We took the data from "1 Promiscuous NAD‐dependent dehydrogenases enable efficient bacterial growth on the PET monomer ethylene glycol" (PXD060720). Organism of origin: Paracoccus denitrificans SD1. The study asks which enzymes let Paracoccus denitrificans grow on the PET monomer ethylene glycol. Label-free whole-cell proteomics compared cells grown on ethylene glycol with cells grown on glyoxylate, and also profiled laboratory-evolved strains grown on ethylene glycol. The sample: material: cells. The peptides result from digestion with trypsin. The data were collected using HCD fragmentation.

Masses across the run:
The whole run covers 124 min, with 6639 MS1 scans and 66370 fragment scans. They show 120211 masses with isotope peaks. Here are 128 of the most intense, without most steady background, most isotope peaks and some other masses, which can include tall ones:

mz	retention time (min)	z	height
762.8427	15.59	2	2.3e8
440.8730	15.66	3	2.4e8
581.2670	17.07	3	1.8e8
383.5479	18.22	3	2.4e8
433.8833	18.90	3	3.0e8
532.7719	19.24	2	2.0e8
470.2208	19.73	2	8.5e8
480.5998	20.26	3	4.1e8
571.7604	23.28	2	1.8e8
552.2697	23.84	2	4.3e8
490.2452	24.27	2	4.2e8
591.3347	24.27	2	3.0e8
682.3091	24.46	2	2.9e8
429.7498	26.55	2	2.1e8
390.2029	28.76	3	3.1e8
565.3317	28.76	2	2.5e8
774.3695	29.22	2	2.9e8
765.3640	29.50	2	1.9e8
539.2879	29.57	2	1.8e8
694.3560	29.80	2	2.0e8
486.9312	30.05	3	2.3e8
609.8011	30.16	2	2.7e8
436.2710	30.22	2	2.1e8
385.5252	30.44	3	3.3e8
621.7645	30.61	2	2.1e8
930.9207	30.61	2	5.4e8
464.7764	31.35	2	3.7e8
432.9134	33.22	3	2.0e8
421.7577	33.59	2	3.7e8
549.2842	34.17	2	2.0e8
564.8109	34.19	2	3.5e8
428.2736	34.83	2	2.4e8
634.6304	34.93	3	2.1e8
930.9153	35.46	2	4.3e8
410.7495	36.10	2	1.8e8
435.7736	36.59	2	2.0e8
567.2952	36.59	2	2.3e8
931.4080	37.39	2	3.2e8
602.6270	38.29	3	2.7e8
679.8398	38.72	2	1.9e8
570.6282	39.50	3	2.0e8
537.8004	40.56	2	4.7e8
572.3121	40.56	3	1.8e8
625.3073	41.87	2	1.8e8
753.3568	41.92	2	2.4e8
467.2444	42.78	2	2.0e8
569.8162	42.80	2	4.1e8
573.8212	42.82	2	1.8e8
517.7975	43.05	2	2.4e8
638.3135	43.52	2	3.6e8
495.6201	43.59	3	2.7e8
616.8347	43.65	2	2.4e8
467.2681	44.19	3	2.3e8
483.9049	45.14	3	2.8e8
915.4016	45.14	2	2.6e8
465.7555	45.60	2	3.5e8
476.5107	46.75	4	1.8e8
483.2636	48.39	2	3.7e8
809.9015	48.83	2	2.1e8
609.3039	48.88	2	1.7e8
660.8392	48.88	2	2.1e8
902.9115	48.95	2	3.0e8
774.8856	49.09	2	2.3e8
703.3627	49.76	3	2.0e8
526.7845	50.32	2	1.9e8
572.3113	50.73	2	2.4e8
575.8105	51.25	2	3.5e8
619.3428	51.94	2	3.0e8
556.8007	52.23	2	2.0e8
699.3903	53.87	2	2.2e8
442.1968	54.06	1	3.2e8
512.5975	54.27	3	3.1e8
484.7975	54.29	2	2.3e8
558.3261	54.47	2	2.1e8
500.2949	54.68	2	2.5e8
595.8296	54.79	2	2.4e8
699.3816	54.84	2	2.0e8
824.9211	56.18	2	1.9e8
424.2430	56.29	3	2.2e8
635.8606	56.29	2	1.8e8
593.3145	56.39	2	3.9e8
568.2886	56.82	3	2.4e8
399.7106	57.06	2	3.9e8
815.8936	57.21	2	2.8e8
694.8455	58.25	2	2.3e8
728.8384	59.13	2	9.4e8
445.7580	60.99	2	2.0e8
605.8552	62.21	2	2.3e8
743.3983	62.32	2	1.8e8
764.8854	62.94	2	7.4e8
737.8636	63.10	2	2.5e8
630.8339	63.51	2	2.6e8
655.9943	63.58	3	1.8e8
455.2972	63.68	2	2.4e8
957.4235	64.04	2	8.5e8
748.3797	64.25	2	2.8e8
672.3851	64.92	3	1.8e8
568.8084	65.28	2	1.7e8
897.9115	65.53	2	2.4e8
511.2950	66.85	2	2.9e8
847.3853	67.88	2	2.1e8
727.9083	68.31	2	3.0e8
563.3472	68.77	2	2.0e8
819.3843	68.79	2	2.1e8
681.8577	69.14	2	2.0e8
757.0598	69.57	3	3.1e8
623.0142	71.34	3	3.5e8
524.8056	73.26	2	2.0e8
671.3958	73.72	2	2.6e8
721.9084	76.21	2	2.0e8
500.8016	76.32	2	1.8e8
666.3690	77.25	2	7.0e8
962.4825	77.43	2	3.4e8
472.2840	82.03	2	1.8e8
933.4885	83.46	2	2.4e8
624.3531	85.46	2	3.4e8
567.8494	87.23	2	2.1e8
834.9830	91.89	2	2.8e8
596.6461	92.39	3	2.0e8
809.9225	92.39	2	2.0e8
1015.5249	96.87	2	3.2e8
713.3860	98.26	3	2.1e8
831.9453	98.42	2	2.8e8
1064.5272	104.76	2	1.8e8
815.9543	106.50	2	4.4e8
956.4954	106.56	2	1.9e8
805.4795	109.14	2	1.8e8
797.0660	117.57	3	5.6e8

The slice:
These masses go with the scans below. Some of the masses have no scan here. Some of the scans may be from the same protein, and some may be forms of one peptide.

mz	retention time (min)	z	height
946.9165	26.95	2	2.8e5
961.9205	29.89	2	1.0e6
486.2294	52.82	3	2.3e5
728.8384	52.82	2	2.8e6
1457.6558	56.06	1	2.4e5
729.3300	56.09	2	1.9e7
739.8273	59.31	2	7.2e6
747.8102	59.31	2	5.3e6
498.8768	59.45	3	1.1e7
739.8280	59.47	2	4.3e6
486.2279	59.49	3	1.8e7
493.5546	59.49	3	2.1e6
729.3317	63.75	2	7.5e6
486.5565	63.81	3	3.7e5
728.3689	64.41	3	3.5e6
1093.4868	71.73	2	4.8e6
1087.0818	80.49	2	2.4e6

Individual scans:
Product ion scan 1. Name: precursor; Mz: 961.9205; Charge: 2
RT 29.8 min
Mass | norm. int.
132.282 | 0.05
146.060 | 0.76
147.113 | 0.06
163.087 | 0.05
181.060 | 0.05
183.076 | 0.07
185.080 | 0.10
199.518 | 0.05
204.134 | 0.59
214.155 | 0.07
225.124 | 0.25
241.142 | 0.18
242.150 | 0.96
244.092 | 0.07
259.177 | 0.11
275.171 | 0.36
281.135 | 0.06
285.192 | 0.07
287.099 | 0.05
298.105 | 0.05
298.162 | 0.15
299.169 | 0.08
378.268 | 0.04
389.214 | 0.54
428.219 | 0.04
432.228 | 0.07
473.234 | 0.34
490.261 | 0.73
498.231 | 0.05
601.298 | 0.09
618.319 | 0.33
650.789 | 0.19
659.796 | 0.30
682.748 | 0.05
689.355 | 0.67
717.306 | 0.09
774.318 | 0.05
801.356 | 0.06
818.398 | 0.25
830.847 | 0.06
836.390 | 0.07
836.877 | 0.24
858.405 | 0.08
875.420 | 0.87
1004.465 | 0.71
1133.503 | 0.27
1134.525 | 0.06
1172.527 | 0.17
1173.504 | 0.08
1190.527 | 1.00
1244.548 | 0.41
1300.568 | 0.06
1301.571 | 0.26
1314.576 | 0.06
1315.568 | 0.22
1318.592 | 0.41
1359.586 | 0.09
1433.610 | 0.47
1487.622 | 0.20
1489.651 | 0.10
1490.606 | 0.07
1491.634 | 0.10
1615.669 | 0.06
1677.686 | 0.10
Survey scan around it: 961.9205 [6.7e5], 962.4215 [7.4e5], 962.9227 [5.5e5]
ID: unidentified

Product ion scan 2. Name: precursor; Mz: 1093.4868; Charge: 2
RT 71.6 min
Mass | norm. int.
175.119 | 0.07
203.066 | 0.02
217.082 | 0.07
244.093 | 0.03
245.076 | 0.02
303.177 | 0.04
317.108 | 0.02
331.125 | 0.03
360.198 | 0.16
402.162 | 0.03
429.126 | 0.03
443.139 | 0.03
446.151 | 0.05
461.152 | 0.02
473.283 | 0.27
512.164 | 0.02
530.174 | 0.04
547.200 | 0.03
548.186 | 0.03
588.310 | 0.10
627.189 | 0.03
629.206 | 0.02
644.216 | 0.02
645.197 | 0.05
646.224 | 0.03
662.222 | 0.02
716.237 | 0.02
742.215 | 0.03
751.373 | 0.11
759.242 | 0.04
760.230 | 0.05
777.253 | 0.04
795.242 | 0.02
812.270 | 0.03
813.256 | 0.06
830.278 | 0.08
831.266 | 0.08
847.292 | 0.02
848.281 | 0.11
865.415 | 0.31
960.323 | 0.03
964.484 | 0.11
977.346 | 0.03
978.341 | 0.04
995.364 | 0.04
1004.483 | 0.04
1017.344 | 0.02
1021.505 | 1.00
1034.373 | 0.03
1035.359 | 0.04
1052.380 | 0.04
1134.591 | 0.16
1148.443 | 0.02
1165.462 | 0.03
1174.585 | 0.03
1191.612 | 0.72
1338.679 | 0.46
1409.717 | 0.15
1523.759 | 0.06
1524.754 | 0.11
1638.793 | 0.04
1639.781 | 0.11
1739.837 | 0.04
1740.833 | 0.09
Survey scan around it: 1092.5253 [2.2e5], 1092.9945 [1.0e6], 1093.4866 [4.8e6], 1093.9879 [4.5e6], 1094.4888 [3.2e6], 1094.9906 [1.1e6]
ID: DSNETDN(deam)AFGIGVNYDLGGAR
Match probability: 0.98
Assignments: {"y1 +R": 175.119, "y3 +GA": 303.177, "y4 +G": 360.198, "y5 +L": 473.283, "y6 +D": 588.310, "y7 +Y": 751.373, "y8 +N": 865.415, "y9 +V": 964.484, "y10 +G": 1021.505, "y11 +I": 1134.591, "y12 +G": 1191.612, "y13 +F": 1338.679, "y14 +A": 1409.717, "y15 +N(deam)": 1524.754, "y16 +D": 1639.781, "y17 +T": 1740.833, "b2 +DS": 203.066, "b3 +N": 317.108, "b4 +E": 446.151, "b5 +T": 547.200, "b6 +D": 662.222, "b7 +N(deam)": 777.253, "b9 +AF": 995.364, "b10 +G": 1052.380, "b11 +I": 1165.462, "y10-NH3": 1004.483, "y12-NH3": 1174.585, "b4-NH3": 429.126, "b5-NH3": 530.174, "b6-H2O": 644.216, "b6-NH3": 645.197, "b7-H2O": 759.242, "b7-NH3": 760.230, "b8-H2O": 830.278, "b8-NH3": 831.266, "b9-H2O": 977.346, "b9-NH3": 978.341, "b10-H2O": 1034.373, "b10-NH3": 1035.359, "b11-NH3": 1148.443, "internal TD": 217.082, "internal NE": 244.093, "internal SNE": 331.125, "internal ETDN(deam)": 461.152}

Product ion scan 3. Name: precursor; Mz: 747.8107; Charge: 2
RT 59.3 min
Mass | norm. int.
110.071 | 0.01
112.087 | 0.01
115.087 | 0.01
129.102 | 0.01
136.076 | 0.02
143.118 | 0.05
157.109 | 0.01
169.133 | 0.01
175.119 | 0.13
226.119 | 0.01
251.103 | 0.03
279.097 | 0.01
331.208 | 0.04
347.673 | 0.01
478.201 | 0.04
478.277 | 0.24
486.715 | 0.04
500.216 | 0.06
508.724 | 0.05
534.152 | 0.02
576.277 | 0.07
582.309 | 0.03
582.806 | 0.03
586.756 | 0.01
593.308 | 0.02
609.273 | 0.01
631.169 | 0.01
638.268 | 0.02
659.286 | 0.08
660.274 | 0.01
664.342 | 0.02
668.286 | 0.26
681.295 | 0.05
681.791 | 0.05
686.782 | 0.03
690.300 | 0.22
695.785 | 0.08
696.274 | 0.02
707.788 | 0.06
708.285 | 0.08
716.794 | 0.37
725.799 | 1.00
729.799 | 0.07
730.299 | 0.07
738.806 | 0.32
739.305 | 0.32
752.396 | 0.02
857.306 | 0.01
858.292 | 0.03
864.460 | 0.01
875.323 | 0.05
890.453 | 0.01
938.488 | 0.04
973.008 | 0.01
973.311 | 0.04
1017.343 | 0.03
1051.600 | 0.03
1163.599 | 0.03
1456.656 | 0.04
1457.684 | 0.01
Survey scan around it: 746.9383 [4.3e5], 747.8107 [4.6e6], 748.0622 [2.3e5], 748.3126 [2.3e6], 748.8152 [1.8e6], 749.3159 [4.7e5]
ID: DYAENVTADFGVR, carrying a calcium ion in place of two protons (+37.947 Da) at an undetermined site
Match probability: 0.90
Assignments: {"y1 +R": 175.119, "y3 +GV": 331.208, "y4 +F": 478.277, "y5 +D": 593.308, "y6 +A": 664.342, "y8 +VT": 864.460, "y12 2+": 690.300, "b2 +DY": 279.097, "b5 +AE(ca)N": 631.169, "b9": 1017.343, "y1-H2O": 157.109, "y5-NH3": 576.277, "y12-H2O 2+": 681.295, "y12-NH3 2+": 681.791, "a2": 251.103, "precursor-H2O 2+": 738.806, "precursor-NH3 2+": 739.305, "R-NH3 immonium": 112.087, "Y immonium": 136.076}

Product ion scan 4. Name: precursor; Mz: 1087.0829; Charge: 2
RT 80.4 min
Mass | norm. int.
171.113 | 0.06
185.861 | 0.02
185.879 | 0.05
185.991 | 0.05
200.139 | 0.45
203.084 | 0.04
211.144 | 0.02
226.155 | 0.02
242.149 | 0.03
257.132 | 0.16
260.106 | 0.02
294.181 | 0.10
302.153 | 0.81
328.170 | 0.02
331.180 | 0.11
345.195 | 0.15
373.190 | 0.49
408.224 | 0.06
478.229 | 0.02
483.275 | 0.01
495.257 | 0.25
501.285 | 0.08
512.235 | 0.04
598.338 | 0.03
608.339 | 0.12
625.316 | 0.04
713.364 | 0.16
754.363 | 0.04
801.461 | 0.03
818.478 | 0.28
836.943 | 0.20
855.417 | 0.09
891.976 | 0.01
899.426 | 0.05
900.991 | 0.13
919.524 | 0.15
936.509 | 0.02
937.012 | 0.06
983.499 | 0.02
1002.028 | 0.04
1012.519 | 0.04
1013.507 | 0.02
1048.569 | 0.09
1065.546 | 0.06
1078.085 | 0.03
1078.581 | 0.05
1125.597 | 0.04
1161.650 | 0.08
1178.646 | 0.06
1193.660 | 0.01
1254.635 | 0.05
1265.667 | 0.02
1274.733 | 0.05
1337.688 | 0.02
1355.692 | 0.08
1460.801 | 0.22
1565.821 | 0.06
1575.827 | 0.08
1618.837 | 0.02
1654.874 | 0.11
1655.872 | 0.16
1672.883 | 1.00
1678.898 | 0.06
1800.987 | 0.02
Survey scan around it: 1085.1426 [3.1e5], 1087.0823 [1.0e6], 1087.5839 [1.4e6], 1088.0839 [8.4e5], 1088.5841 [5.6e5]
ID: unknown

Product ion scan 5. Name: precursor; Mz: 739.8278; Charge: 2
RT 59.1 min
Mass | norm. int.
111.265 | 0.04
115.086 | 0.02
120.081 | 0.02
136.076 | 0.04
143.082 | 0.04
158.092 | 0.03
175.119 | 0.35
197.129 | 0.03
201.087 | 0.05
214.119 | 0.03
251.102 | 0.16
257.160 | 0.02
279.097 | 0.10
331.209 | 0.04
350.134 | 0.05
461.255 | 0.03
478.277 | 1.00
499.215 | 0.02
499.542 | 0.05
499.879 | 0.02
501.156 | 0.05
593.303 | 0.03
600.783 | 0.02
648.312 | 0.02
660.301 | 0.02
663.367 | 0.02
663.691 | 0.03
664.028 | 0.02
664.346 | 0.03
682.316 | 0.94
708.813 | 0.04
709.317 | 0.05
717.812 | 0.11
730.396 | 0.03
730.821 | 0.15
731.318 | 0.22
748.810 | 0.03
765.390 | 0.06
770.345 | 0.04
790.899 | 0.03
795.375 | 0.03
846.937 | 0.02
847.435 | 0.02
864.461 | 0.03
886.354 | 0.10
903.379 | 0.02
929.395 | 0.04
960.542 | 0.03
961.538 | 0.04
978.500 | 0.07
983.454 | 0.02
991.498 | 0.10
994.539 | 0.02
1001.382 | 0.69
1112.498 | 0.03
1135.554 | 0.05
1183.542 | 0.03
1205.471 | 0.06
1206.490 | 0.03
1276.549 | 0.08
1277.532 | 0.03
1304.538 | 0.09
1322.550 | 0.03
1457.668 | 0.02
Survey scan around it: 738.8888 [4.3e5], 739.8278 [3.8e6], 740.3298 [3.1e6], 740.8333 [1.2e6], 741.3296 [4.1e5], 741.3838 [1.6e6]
ID: unidentified

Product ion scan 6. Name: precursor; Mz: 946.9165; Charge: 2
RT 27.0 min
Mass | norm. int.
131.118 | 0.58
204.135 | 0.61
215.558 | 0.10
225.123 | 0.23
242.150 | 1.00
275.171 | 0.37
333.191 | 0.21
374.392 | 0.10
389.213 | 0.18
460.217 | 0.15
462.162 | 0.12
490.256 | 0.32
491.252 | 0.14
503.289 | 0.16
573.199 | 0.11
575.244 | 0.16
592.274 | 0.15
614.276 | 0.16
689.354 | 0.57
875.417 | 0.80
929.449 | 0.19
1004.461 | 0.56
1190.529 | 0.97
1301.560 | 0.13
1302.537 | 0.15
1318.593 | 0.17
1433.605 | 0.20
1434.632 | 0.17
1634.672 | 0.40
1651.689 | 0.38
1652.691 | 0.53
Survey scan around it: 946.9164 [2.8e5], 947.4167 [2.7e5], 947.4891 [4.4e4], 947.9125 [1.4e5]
ID: unknown

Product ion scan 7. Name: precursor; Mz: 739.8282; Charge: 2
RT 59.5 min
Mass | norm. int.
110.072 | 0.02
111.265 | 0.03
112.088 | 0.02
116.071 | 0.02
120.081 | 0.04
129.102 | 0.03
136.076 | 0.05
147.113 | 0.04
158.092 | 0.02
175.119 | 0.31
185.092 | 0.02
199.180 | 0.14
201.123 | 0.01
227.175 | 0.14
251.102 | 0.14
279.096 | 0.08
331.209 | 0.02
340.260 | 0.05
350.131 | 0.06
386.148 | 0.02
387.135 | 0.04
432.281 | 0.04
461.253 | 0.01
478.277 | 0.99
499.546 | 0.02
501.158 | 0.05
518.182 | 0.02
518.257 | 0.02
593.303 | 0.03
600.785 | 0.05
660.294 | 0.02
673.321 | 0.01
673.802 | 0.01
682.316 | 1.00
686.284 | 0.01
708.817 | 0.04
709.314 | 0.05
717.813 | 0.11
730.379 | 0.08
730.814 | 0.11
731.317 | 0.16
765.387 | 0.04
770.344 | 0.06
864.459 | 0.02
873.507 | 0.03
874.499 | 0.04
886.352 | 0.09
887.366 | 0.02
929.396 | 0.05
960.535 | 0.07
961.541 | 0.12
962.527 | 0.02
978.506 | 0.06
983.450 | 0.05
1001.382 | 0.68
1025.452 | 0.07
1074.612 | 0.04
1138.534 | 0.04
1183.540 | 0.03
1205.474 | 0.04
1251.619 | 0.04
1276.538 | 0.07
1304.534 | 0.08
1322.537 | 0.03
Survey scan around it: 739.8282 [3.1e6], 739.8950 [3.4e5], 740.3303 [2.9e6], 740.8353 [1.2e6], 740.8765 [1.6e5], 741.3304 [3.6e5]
Against scan 3, this peptide measures about 15.96 Da lighter. Shared peaks include scan 3's b2, y1, y3, y4, y5 and y8. Moved by the same mass, divided by the ion's charge: that scan's b9 to 1001.382, y12 2+ to 682.316.
ID: DYAENVTADFGVR + a sodium ion in place of a proton (+21.982 Da) (site open)
Match probability: 0.90
Assignments: {"y1 +R": 175.119, "y3 +GV": 331.209, "y4 +F": 478.277, "y5 +D": 593.303, "y7 +TA": 765.387, "y8 +V": 864.459, "y9 +N": 978.506, "y11 2+ +AE(na)": 600.785, "y12 2+ +Y": 682.316, "b2 +DY": 279.096, "b3 +A": 350.131, "b4 +E(na)": 501.158, "b8": 886.352, "b9 +D": 1001.382, "b11 +FG": 1205.474, "b12 +V": 1304.534, "y1-NH3": 158.092, "y4-NH3": 461.253, "y11-NH3": 1183.540, "y12-NH3 2+": 673.802, "a2": 251.102, "a12": 1276.538, "precursor-NH3 2+": 731.317, "internal VT": 201.123, "R-NH3 immonium": 112.088, "F immonium": 120.081, "Y immonium": 136.076}

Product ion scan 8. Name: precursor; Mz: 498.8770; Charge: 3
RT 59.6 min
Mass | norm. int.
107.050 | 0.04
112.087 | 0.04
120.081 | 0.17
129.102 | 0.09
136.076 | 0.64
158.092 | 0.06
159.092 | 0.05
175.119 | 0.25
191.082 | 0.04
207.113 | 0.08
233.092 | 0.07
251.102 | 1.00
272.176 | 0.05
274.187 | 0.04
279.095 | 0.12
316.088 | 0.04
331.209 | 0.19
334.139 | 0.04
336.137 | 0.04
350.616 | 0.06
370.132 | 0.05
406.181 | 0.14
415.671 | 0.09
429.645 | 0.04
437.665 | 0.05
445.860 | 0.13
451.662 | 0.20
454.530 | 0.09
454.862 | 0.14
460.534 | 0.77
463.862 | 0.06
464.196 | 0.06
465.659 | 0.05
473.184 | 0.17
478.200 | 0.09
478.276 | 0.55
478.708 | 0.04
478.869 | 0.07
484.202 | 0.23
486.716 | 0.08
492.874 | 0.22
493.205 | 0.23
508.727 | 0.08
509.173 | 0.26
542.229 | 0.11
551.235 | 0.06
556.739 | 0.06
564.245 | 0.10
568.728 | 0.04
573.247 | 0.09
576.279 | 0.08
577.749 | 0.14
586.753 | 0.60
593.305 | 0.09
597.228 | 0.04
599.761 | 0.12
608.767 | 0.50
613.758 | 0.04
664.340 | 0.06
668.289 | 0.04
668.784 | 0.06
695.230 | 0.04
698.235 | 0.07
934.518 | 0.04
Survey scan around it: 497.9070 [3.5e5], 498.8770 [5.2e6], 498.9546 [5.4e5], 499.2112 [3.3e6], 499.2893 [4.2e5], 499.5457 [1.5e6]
The same neutral mass as scan 3, at another charge and at about the same time. The peaks in common include that scan's b2, y1, y3, y4, y5 and y6.
ID: DYAENVTADFGVR with a calcium ion in place of two protons (+37.947 Da) (unlocalised)
Match probability: 0.90
Assignments: {"y1 +R": 175.119, "y2 +V": 274.187, "y3 +G": 331.209, "y4 +F": 478.276, "y5 +D": 593.305, "y6 +A": 664.340, "y10 2+": 573.247, "y11 2+ +A": 608.767, "y11 3+": 406.181, "y12 3+ +Y": 460.534, "b2 +DY": 279.095, "y1-NH3": 158.092, "y5-NH3": 576.279, "y10-H2O 2+": 564.245, "y11-H2O 2+": 599.761, "a2": 251.102, "precursor-H2O 3+": 492.874, "precursor-NH3 3+": 493.205, "internal ADF": 334.139, "R-NH3 immonium": 112.087, "F immonium": 120.081, "Y immonium": 136.076}

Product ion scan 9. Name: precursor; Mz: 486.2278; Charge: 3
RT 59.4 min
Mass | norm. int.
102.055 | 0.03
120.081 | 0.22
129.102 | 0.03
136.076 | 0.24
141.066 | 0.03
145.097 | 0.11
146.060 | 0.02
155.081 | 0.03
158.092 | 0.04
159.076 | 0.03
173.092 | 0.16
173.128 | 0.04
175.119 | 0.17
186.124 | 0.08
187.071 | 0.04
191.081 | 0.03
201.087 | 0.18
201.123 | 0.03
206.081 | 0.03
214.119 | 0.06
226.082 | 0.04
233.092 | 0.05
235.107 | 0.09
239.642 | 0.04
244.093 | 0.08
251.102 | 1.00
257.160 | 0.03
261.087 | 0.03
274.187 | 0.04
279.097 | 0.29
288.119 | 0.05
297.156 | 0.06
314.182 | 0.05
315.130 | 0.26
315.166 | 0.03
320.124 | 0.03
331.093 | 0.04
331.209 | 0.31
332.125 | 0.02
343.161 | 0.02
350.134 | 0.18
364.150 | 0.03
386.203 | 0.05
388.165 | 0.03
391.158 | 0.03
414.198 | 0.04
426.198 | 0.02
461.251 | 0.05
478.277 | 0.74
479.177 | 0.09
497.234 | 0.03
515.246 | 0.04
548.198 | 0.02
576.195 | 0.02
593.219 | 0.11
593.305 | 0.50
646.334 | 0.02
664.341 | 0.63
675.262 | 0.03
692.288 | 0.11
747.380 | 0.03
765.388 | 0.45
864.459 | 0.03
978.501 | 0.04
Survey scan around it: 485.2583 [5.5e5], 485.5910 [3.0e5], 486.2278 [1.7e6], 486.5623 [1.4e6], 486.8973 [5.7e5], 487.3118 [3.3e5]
Relative to scan 7, this peptide measures about 21.98 Da lighter. Shared peaks include that scan's b3, y1, y3, y4, y5, y7, y8 and y9. Moved by the same mass: scan 7's b4 to 479.177.
ID: DYAENVTADFGVR
Match probability: 0.99
Assignments: {"y1 +R": 175.119, "y2 +V": 274.187, "y3 +G": 331.209, "y4 +F": 478.277, "y4 2+": 239.642, "y5 +D": 593.305, "y5 2+": 297.156, "y6 +A": 664.341, "y7 +T": 765.388, "y8 +V": 864.459, "y9 +N": 978.501, "b2 +DY": 279.097, "b3 +A": 350.134, "b4 +E": 479.177, "b5 +N": 593.219, "b6 +V": 692.288, "y1-NH3": 158.092, "y2-NH3": 257.160, "y3-NH3": 314.182, "y4-NH3": 461.251, "y6-H2O": 646.334, "y7-H2O": 747.380, "b2-H2O": 261.087, "b3-H2O": 332.125, "b5-NH3": 576.195, "b6-NH3": 675.262, "a2": 251.102, "internal TA-CO": 145.097, "internal TA-H2O": 155.081, "internal AD-CO": 159.076, "internal TA": 173.092, "internal VT-CO": 173.128, "internal NV-CO": 186.124, "internal AD": 187.071, "internal AE": 201.087, "internal VT": 201.123, "internal NV": 214.119, "internal EN-H2O": 226.082, "internal YA": 235.107, "internal EN": 244.093, "internal TAD": 288.119, "internal AEN": 315.130, "internal NVT": 315.166, "internal DFG": 320.124, "internal ENV": 343.161, "internal YAE": 364.150, "internal NVTA": 386.203, "internal ADFG": 391.158, "internal AENV": 414.198, "E immonium": 102.055, "F immonium": 120.081, "Y immonium": 136.076}

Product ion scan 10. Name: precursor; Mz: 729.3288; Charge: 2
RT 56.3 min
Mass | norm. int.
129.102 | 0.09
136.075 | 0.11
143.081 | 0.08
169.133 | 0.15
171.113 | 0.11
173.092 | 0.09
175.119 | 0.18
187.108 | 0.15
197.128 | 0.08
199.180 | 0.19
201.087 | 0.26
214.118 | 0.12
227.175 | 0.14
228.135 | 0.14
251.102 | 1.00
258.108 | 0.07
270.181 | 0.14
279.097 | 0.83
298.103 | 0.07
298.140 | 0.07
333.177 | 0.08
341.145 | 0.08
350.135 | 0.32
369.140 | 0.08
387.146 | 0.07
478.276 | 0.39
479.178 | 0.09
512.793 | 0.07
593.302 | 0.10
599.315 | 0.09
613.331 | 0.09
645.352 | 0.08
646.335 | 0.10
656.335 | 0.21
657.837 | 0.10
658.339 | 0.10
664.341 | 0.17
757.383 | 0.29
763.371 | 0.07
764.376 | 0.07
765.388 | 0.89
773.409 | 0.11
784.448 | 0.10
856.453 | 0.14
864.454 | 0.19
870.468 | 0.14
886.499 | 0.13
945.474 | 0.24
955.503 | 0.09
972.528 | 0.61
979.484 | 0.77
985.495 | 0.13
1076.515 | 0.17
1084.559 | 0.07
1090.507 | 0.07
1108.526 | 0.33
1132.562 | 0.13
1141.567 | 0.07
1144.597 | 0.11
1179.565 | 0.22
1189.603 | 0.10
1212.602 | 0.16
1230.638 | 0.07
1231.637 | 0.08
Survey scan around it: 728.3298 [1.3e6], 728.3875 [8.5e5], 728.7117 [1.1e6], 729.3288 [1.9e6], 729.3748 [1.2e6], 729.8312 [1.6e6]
Compared with scan 9, this peptide measures about 0.98 Da heavier. Shared peaks include scan 9's b3, b4, y1, y4, y5, y6, y7 and y8. Shifted by that mass: that scan's y9 to 979.484.
ID: DYAEN(deam)VTADFGVR
Match probability: 0.99
Assignments: {"y1 +R": 175.119, "y4 +FGV": 478.276, "y5 +D": 593.302, "y6 +A": 664.341, "y7 +T": 765.388, "y8 +V": 864.454, "y9 +N(deam)": 979.484, "y10 +E": 1108.526, "y11 +A": 1179.565, "b2 +DY": 279.097, "b3 +A": 350.135, "b4 +E": 479.178, "y6-H2O": 646.335, "y10-H2O": 1090.507, "a2": 251.102, "internal TA": 173.092, "internal AE": 201.087, "Y immonium": 136.075}

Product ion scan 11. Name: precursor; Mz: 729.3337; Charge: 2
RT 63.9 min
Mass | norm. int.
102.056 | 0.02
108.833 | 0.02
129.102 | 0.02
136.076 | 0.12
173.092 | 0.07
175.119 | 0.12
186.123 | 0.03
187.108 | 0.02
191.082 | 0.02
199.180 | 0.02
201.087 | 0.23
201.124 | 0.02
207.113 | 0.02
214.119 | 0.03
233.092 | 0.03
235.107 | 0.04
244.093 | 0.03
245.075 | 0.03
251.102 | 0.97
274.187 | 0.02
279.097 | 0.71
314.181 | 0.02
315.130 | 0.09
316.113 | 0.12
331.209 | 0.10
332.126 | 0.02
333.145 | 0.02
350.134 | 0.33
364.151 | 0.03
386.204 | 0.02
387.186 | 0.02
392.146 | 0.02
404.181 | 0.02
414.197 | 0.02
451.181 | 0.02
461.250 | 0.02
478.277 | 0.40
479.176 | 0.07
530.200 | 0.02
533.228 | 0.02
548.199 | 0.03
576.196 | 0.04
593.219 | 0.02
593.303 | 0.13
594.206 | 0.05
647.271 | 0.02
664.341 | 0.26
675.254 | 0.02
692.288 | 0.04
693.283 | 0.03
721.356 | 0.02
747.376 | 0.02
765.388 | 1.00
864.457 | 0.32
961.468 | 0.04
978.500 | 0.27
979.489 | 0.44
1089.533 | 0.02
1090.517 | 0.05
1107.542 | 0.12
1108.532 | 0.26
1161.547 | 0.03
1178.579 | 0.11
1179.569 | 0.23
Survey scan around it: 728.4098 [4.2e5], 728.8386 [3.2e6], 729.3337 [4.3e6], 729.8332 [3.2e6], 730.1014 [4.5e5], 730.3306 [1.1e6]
ID: DYAENVTADFGVR with an M+1 precursor
Match probability: 0.85
Assignments: {"y1 +R": 175.119, "y2 +V": 274.187, "y3 +G": 331.209, "y4 +F": 478.277, "y5 +D": 593.303, "y6 +A": 664.341, "y7 +T": 765.388, "y8 +V": 864.457, "y9 +N": 978.500, "y10 +E": 1107.542, "y11 +A": 1178.579, "b2 +DY": 279.097, "b3 +A": 350.134, "b4 +E": 479.176, "b5 +N": 593.219, "b6 +V": 692.288, "y3-NH3": 314.181, "y4-NH3": 461.250, "y7-H2O": 747.376, "y9-NH3": 961.468, "y10-H2O": 1089.533, "y10-NH3": 1090.517, "y11-NH3": 1161.547, "b3-H2O": 332.126, "b5-NH3": 576.196, "a2": 251.102, "a4": 451.181, "internal TA": 173.092, "internal NV-CO": 186.123, "internal AE": 201.087, "internal VT": 201.124, "internal YA-CO": 207.113, "internal NV": 214.119, "internal YA": 235.107, "internal EN": 244.093, "internal AEN": 315.130, "internal YAE": 364.151, "internal NVTA": 386.204, "internal VTAD": 387.186, "internal AENV": 414.197, "E immonium": 102.056, "Y immonium": 136.076}

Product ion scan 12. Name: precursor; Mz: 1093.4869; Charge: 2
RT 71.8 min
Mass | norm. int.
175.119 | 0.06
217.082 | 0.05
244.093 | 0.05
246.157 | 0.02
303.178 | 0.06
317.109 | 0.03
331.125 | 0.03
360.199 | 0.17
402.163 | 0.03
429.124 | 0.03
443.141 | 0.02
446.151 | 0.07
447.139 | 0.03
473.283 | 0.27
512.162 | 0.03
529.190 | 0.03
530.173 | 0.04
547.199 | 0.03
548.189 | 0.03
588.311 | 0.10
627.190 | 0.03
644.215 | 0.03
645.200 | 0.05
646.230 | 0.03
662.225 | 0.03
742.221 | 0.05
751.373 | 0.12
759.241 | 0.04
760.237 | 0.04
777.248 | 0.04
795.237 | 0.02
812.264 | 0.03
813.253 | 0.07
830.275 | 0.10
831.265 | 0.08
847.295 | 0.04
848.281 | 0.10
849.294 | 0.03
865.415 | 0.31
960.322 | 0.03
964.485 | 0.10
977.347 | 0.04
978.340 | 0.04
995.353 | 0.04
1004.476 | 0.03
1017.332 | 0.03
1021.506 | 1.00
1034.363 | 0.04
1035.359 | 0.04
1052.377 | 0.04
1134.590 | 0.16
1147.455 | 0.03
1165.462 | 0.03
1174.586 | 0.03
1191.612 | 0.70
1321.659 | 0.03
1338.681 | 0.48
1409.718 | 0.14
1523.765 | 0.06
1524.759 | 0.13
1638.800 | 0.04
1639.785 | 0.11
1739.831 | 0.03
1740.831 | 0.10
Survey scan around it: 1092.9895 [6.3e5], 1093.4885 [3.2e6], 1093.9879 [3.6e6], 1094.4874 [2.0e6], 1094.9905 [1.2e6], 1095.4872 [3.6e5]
Same precursor as scan 2 and at about the same time. Recurring here: scan 2's y9, y10, y11, y12, y13, y14, y16 and y17.
ID: DSNETDN(deam)AFGIGVNYDLGGAR
Match probability: 0.99
Assignments: {"y1 +R": 175.119, "y2 +A": 246.157, "y3 +G": 303.178, "y4 +G": 360.199, "y5 +L": 473.283, "y6 +D": 588.311, "y7 +Y": 751.373, "y8 +N": 865.415, "y9 +V": 964.485, "y10 +G": 1021.506, "y11 +I": 1134.590, "y12 +G": 1191.612, "y13 +F": 1338.681, "y14 +A": 1409.718, "y16 +DN(deam)": 1639.785, "y17 +T": 1740.831, "b3 +DSN": 317.109, "b4 +E": 446.151, "b5 +T": 547.199, "b6 +D": 662.225, "b7 +N(deam)": 777.248, "b9 +AF": 995.353, "b10 +G": 1052.377, "b11 +I": 1165.462, "y10-NH3": 1004.476, "y12-NH3": 1174.586, "y13-NH3": 1321.659, "b4-NH3": 429.124, "b5-H2O": 529.190, "b5-NH3": 530.173, "b6-H2O": 644.215, "b6-NH3": 645.200, "b7-H2O": 759.241, "b8-H2O": 830.275, "b8-NH3": 831.265, "b9-H2O": 977.347, "b9-NH3": 978.340, "b10-H2O": 1034.363, "b10-NH3": 1035.359, "b11-H2O": 1147.455, "internal TD": 217.082, "internal NE": 244.093, "internal SNE": 331.125}

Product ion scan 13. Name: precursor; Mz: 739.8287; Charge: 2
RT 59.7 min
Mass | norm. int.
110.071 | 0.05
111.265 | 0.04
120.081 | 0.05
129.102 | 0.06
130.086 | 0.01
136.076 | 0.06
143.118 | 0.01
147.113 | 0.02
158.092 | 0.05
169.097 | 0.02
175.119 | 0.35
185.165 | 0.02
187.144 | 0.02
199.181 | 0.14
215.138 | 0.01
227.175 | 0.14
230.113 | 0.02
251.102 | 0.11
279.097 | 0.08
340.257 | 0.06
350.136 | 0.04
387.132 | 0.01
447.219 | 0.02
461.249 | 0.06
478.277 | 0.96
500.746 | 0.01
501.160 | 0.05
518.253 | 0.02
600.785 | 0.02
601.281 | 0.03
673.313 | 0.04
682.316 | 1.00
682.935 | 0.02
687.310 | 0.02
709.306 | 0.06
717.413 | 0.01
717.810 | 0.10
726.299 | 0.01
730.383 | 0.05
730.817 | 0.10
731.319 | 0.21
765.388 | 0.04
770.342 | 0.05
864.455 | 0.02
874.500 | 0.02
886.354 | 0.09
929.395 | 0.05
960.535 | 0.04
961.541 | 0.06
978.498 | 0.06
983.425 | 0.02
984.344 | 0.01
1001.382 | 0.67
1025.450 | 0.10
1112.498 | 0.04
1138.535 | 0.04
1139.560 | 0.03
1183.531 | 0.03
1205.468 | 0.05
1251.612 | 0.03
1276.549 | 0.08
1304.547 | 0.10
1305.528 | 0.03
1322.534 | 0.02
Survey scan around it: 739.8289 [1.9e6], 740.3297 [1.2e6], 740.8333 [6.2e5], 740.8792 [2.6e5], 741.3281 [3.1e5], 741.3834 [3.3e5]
The same precursor as scan 7 and at about the same time. The peaks in common include that scan's b12, y1, y4, y7, y8, y9, y11 2+ and y12 2+.
ID: DYAENVTADFGVR with a sodium ion in place of a proton (+21.982 Da); the site is not settled
Match probability: 0.90
Assignments: {"y1 +R": 175.119, "y4 +FGV": 478.277, "y7 +TAD": 765.388, "y8 +V": 864.455, "y9 +N": 978.498, "y11 2+ +AE(na)": 600.785, "y12 2+ +Y": 682.316, "b2 +DY": 279.097, "b3 +A": 350.136, "b4 +E(na)": 501.160, "b8": 886.354, "b9 +D": 1001.382, "b11 +FG": 1205.468, "b12 +V": 1304.547, "y1-NH3": 158.092, "y4-NH3": 461.249, "y10-NH3": 1112.498, "y11-NH3": 1183.531, "y12-H2O 2+": 673.313, "a2": 251.102, "a12": 1276.549, "precursor-H2O 2+": 730.817, "precursor-NH3 2+": 731.319, "F immonium": 120.081, "Y immonium": 136.076}

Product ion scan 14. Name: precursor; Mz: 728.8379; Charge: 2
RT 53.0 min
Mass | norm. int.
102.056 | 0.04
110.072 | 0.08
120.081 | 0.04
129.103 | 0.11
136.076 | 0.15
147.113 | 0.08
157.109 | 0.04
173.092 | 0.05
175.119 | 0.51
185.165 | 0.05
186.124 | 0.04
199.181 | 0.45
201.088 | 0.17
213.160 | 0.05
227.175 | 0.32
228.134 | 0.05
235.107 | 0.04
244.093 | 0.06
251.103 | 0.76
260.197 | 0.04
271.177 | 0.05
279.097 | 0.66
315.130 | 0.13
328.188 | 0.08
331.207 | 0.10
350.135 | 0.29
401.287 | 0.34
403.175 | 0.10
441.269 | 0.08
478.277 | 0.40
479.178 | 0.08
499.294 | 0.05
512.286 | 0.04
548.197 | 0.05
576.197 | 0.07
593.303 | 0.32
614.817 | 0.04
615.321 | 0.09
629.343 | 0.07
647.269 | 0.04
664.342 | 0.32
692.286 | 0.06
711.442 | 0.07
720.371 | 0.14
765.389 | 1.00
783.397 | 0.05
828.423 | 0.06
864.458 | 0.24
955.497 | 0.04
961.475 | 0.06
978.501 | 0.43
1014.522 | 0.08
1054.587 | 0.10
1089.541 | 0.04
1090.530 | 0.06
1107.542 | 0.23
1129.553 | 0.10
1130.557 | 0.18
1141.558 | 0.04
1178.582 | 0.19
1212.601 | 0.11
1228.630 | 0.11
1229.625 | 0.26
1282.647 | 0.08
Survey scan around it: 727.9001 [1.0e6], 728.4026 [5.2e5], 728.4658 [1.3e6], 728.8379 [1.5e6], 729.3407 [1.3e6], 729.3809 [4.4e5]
The same neutral mass as scan 9, in a different charge state, but 6 min earlier. Shared peaks include scan 9's y1, y3, y4, y5, y6, y7, y8 and y9.
ID: DYAENVTADFGVR
Match probability: 0.99
Assignments: {"y1 +R": 175.119, "y3 +GV": 331.207, "y4 +F": 478.277, "y5 +D": 593.303, "y6 +A": 664.342, "y7 +T": 765.389, "y8 +V": 864.458, "y9 +N": 978.501, "y10 +E": 1107.542, "y11 +A": 1178.582, "b2 +DY": 279.097, "b3 +A": 350.135, "b4 +E": 479.178, "b6 +NV": 692.286, "y1-H2O": 157.109, "y9-NH3": 961.475, "y10-H2O": 1089.541, "b5-NH3": 576.197, "a2": 251.103, "internal TA": 173.092, "internal AE": 201.088, "internal YA": 235.107, "internal EN": 244.093, "internal AEN": 315.130, "E immonium": 102.056, "F immonium": 120.081, "Y immonium": 136.076}

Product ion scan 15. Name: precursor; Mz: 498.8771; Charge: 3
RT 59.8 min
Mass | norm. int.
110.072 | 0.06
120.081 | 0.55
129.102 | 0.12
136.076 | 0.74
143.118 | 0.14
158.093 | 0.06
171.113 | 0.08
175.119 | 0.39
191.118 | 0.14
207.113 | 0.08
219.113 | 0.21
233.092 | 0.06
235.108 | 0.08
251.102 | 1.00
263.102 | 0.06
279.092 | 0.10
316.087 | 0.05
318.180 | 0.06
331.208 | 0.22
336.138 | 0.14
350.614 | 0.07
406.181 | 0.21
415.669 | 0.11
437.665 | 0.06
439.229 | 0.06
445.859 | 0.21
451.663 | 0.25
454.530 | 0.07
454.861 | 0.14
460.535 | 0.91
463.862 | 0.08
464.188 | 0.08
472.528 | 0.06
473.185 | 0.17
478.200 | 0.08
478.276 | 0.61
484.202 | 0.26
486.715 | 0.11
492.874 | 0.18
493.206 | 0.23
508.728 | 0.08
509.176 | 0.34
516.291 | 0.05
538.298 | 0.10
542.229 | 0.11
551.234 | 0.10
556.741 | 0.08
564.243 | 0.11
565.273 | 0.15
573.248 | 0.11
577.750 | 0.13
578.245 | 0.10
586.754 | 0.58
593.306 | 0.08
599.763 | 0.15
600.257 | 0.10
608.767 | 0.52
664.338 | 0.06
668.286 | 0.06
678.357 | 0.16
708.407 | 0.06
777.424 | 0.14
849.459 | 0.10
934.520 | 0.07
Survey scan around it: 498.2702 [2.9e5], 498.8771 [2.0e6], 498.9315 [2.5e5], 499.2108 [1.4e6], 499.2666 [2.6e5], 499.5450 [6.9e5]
Same precursor as scan 8 and at about the same time. The peaks in common include that scan's y3, y4, y5, y6, y10 2+, y11 2+, y11 3+ and y12 3+.
ID: DYAENVTADFGVR with a calcium ion in place of two protons (+37.947 Da); the site is not settled
Match probability: 0.90
Assignments: {"y1 +R": 175.119, "y3 +GV": 331.208, "y4 +F": 478.276, "y5 +D": 593.306, "y6 +A": 664.338, "y10 2+": 573.248, "y11 2+ +A": 608.767, "y11 3+": 406.181, "y12 3+ +Y": 460.535, "y1-NH3": 158.093, "y10-H2O 2+": 564.243, "y11-H2O 2+": 599.763, "y11-NH3 2+": 600.257, "a2": 251.102, "precursor-H2O 3+": 492.874, "precursor-NH3 3+": 493.206, "internal YA-CO": 207.113, "internal YA": 235.108, "internal DF": 263.102, "F immonium": 120.081, "Y immonium": 136.076}

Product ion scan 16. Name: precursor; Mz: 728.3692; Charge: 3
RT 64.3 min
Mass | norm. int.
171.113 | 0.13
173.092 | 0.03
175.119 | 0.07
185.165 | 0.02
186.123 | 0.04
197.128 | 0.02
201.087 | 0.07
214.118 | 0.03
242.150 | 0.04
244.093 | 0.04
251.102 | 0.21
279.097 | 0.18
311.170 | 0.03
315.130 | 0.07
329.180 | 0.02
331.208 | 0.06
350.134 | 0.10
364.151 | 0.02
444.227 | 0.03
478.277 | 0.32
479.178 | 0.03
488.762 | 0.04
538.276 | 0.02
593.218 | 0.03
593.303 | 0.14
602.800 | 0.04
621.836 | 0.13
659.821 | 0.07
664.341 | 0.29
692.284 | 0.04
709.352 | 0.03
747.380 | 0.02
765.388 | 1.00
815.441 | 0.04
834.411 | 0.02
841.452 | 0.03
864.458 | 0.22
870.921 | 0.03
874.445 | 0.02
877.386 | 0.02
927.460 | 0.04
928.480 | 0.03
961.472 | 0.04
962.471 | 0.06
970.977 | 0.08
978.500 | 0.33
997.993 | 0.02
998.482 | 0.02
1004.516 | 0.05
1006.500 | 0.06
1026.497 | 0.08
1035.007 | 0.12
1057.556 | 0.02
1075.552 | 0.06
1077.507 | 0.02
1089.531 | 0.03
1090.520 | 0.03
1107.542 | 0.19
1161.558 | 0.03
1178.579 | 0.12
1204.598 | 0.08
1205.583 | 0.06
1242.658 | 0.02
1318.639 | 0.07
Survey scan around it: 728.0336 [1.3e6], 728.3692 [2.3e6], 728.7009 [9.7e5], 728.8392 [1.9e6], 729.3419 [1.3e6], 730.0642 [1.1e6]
ID: LGASLQRDYAENVTADFGVR with an M+1 precursor
Match probability: 0.99
Assignments: {"y1 +R": 175.119, "y3 +GV": 331.208, "y4 +F": 478.277, "y5 +D": 593.303, "y6 +A": 664.341, "y7 +T": 765.388, "y8 +V": 864.458, "y9 +N": 978.500, "y10 +E": 1107.542, "y11 +A": 1178.579, "y15 2+": 870.921, "y16 2+ +L": 927.460, "y17 2+ +S": 970.977, "y18 2+ +A": 1006.500, "y19 2+ +G": 1035.007, "b2 +LG": 171.113, "b3 +A": 242.150, "b4 +S": 329.180, "b8": 841.452, "b9 +Y": 1004.516, "b10 +A": 1075.552, "b10 2+": 538.276, "b11 +E": 1204.598, "b11 2+": 602.800, "b12 +N": 1318.639, "b12 2+": 659.821, "b13 2+ +V": 709.352, "y7-H2O": 747.380, "y9-NH3": 961.472, "y10-H2O": 1089.531, "y10-NH3": 1090.520, "y11-NH3": 1161.558, "y17-NH3 2+": 962.471, "y19-NH3 2+": 1026.497, "b4-H2O": 311.170, "internal TA": 173.092, "internal NV-CO": 186.123, "internal AE": 201.087, "internal NV": 214.118, "internal EN": 244.093, "internal DY-CO": 251.102, "internal DY": 279.097, "internal AEN": 315.130, "internal DYA": 350.134, "internal YAE": 364.151, "internal DYAE": 479.178}

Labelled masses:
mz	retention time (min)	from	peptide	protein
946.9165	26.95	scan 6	no label	-
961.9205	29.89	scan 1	no label	-
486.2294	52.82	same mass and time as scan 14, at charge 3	DYAENVTADFGVR	Outer membrane porin (A1B5Q3)
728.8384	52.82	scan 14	DYAENVTADFGVR	Outer membrane porin (A1B5Q3)
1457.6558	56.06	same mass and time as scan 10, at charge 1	DYAEN(deam)VTADFGVR	Outer membrane porin (A1B5Q3)
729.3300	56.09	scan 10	DYAEN(deam)VTADFGVR	Outer membrane porin (A1B5Q3)
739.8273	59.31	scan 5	no label	-
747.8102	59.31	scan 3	DYAENVTADFGVR, carrying a calcium ion in place of two protons (+37.947 Da) at an undetermined site	Outer membrane porin (A1B5Q3)
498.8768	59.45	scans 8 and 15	DYAENVTADFGVR + a calcium ion in place of two protons (+37.947 Da) (site open)	Outer membrane porin (A1B5Q3)
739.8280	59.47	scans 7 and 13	DYAENVTADFGVR and a sodium ion in place of a proton (+21.982 Da), position not fixed by the fragments	Outer membrane porin (A1B5Q3)
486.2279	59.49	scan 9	DYAENVTADFGVR	Outer membrane porin (A1B5Q3)
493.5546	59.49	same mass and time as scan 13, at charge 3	DYAENVTADFGVR with a sodium ion in place of a proton (+21.982 Da); the site is not settled	Outer membrane porin (A1B5Q3)
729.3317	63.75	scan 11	DYAENVTADFGVR with an M+1 precursor	Outer membrane porin (A1B5Q3)
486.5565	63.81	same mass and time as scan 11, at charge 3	DYAENVTADFGVR with an M+1 precursor	Outer membrane porin (A1B5Q3)
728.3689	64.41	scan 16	LGASLQRDYAENVTADFGVR with an M+1 precursor	Outer membrane porin (A1B5Q3)
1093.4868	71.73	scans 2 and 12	DSNETDN(deam)AFGIGVNYDLGGAR	Outer membrane porin (A1B5Q3)
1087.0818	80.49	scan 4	no label	-

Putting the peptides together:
- Scans 2, 3, 7, 8, 9, 10, 11, 12, 13, 14, 15 and 16: 3 peptides of Outer membrane porin (Pden_2763, A1B5Q3). These scans cover residues 330-370 of its 373 residues.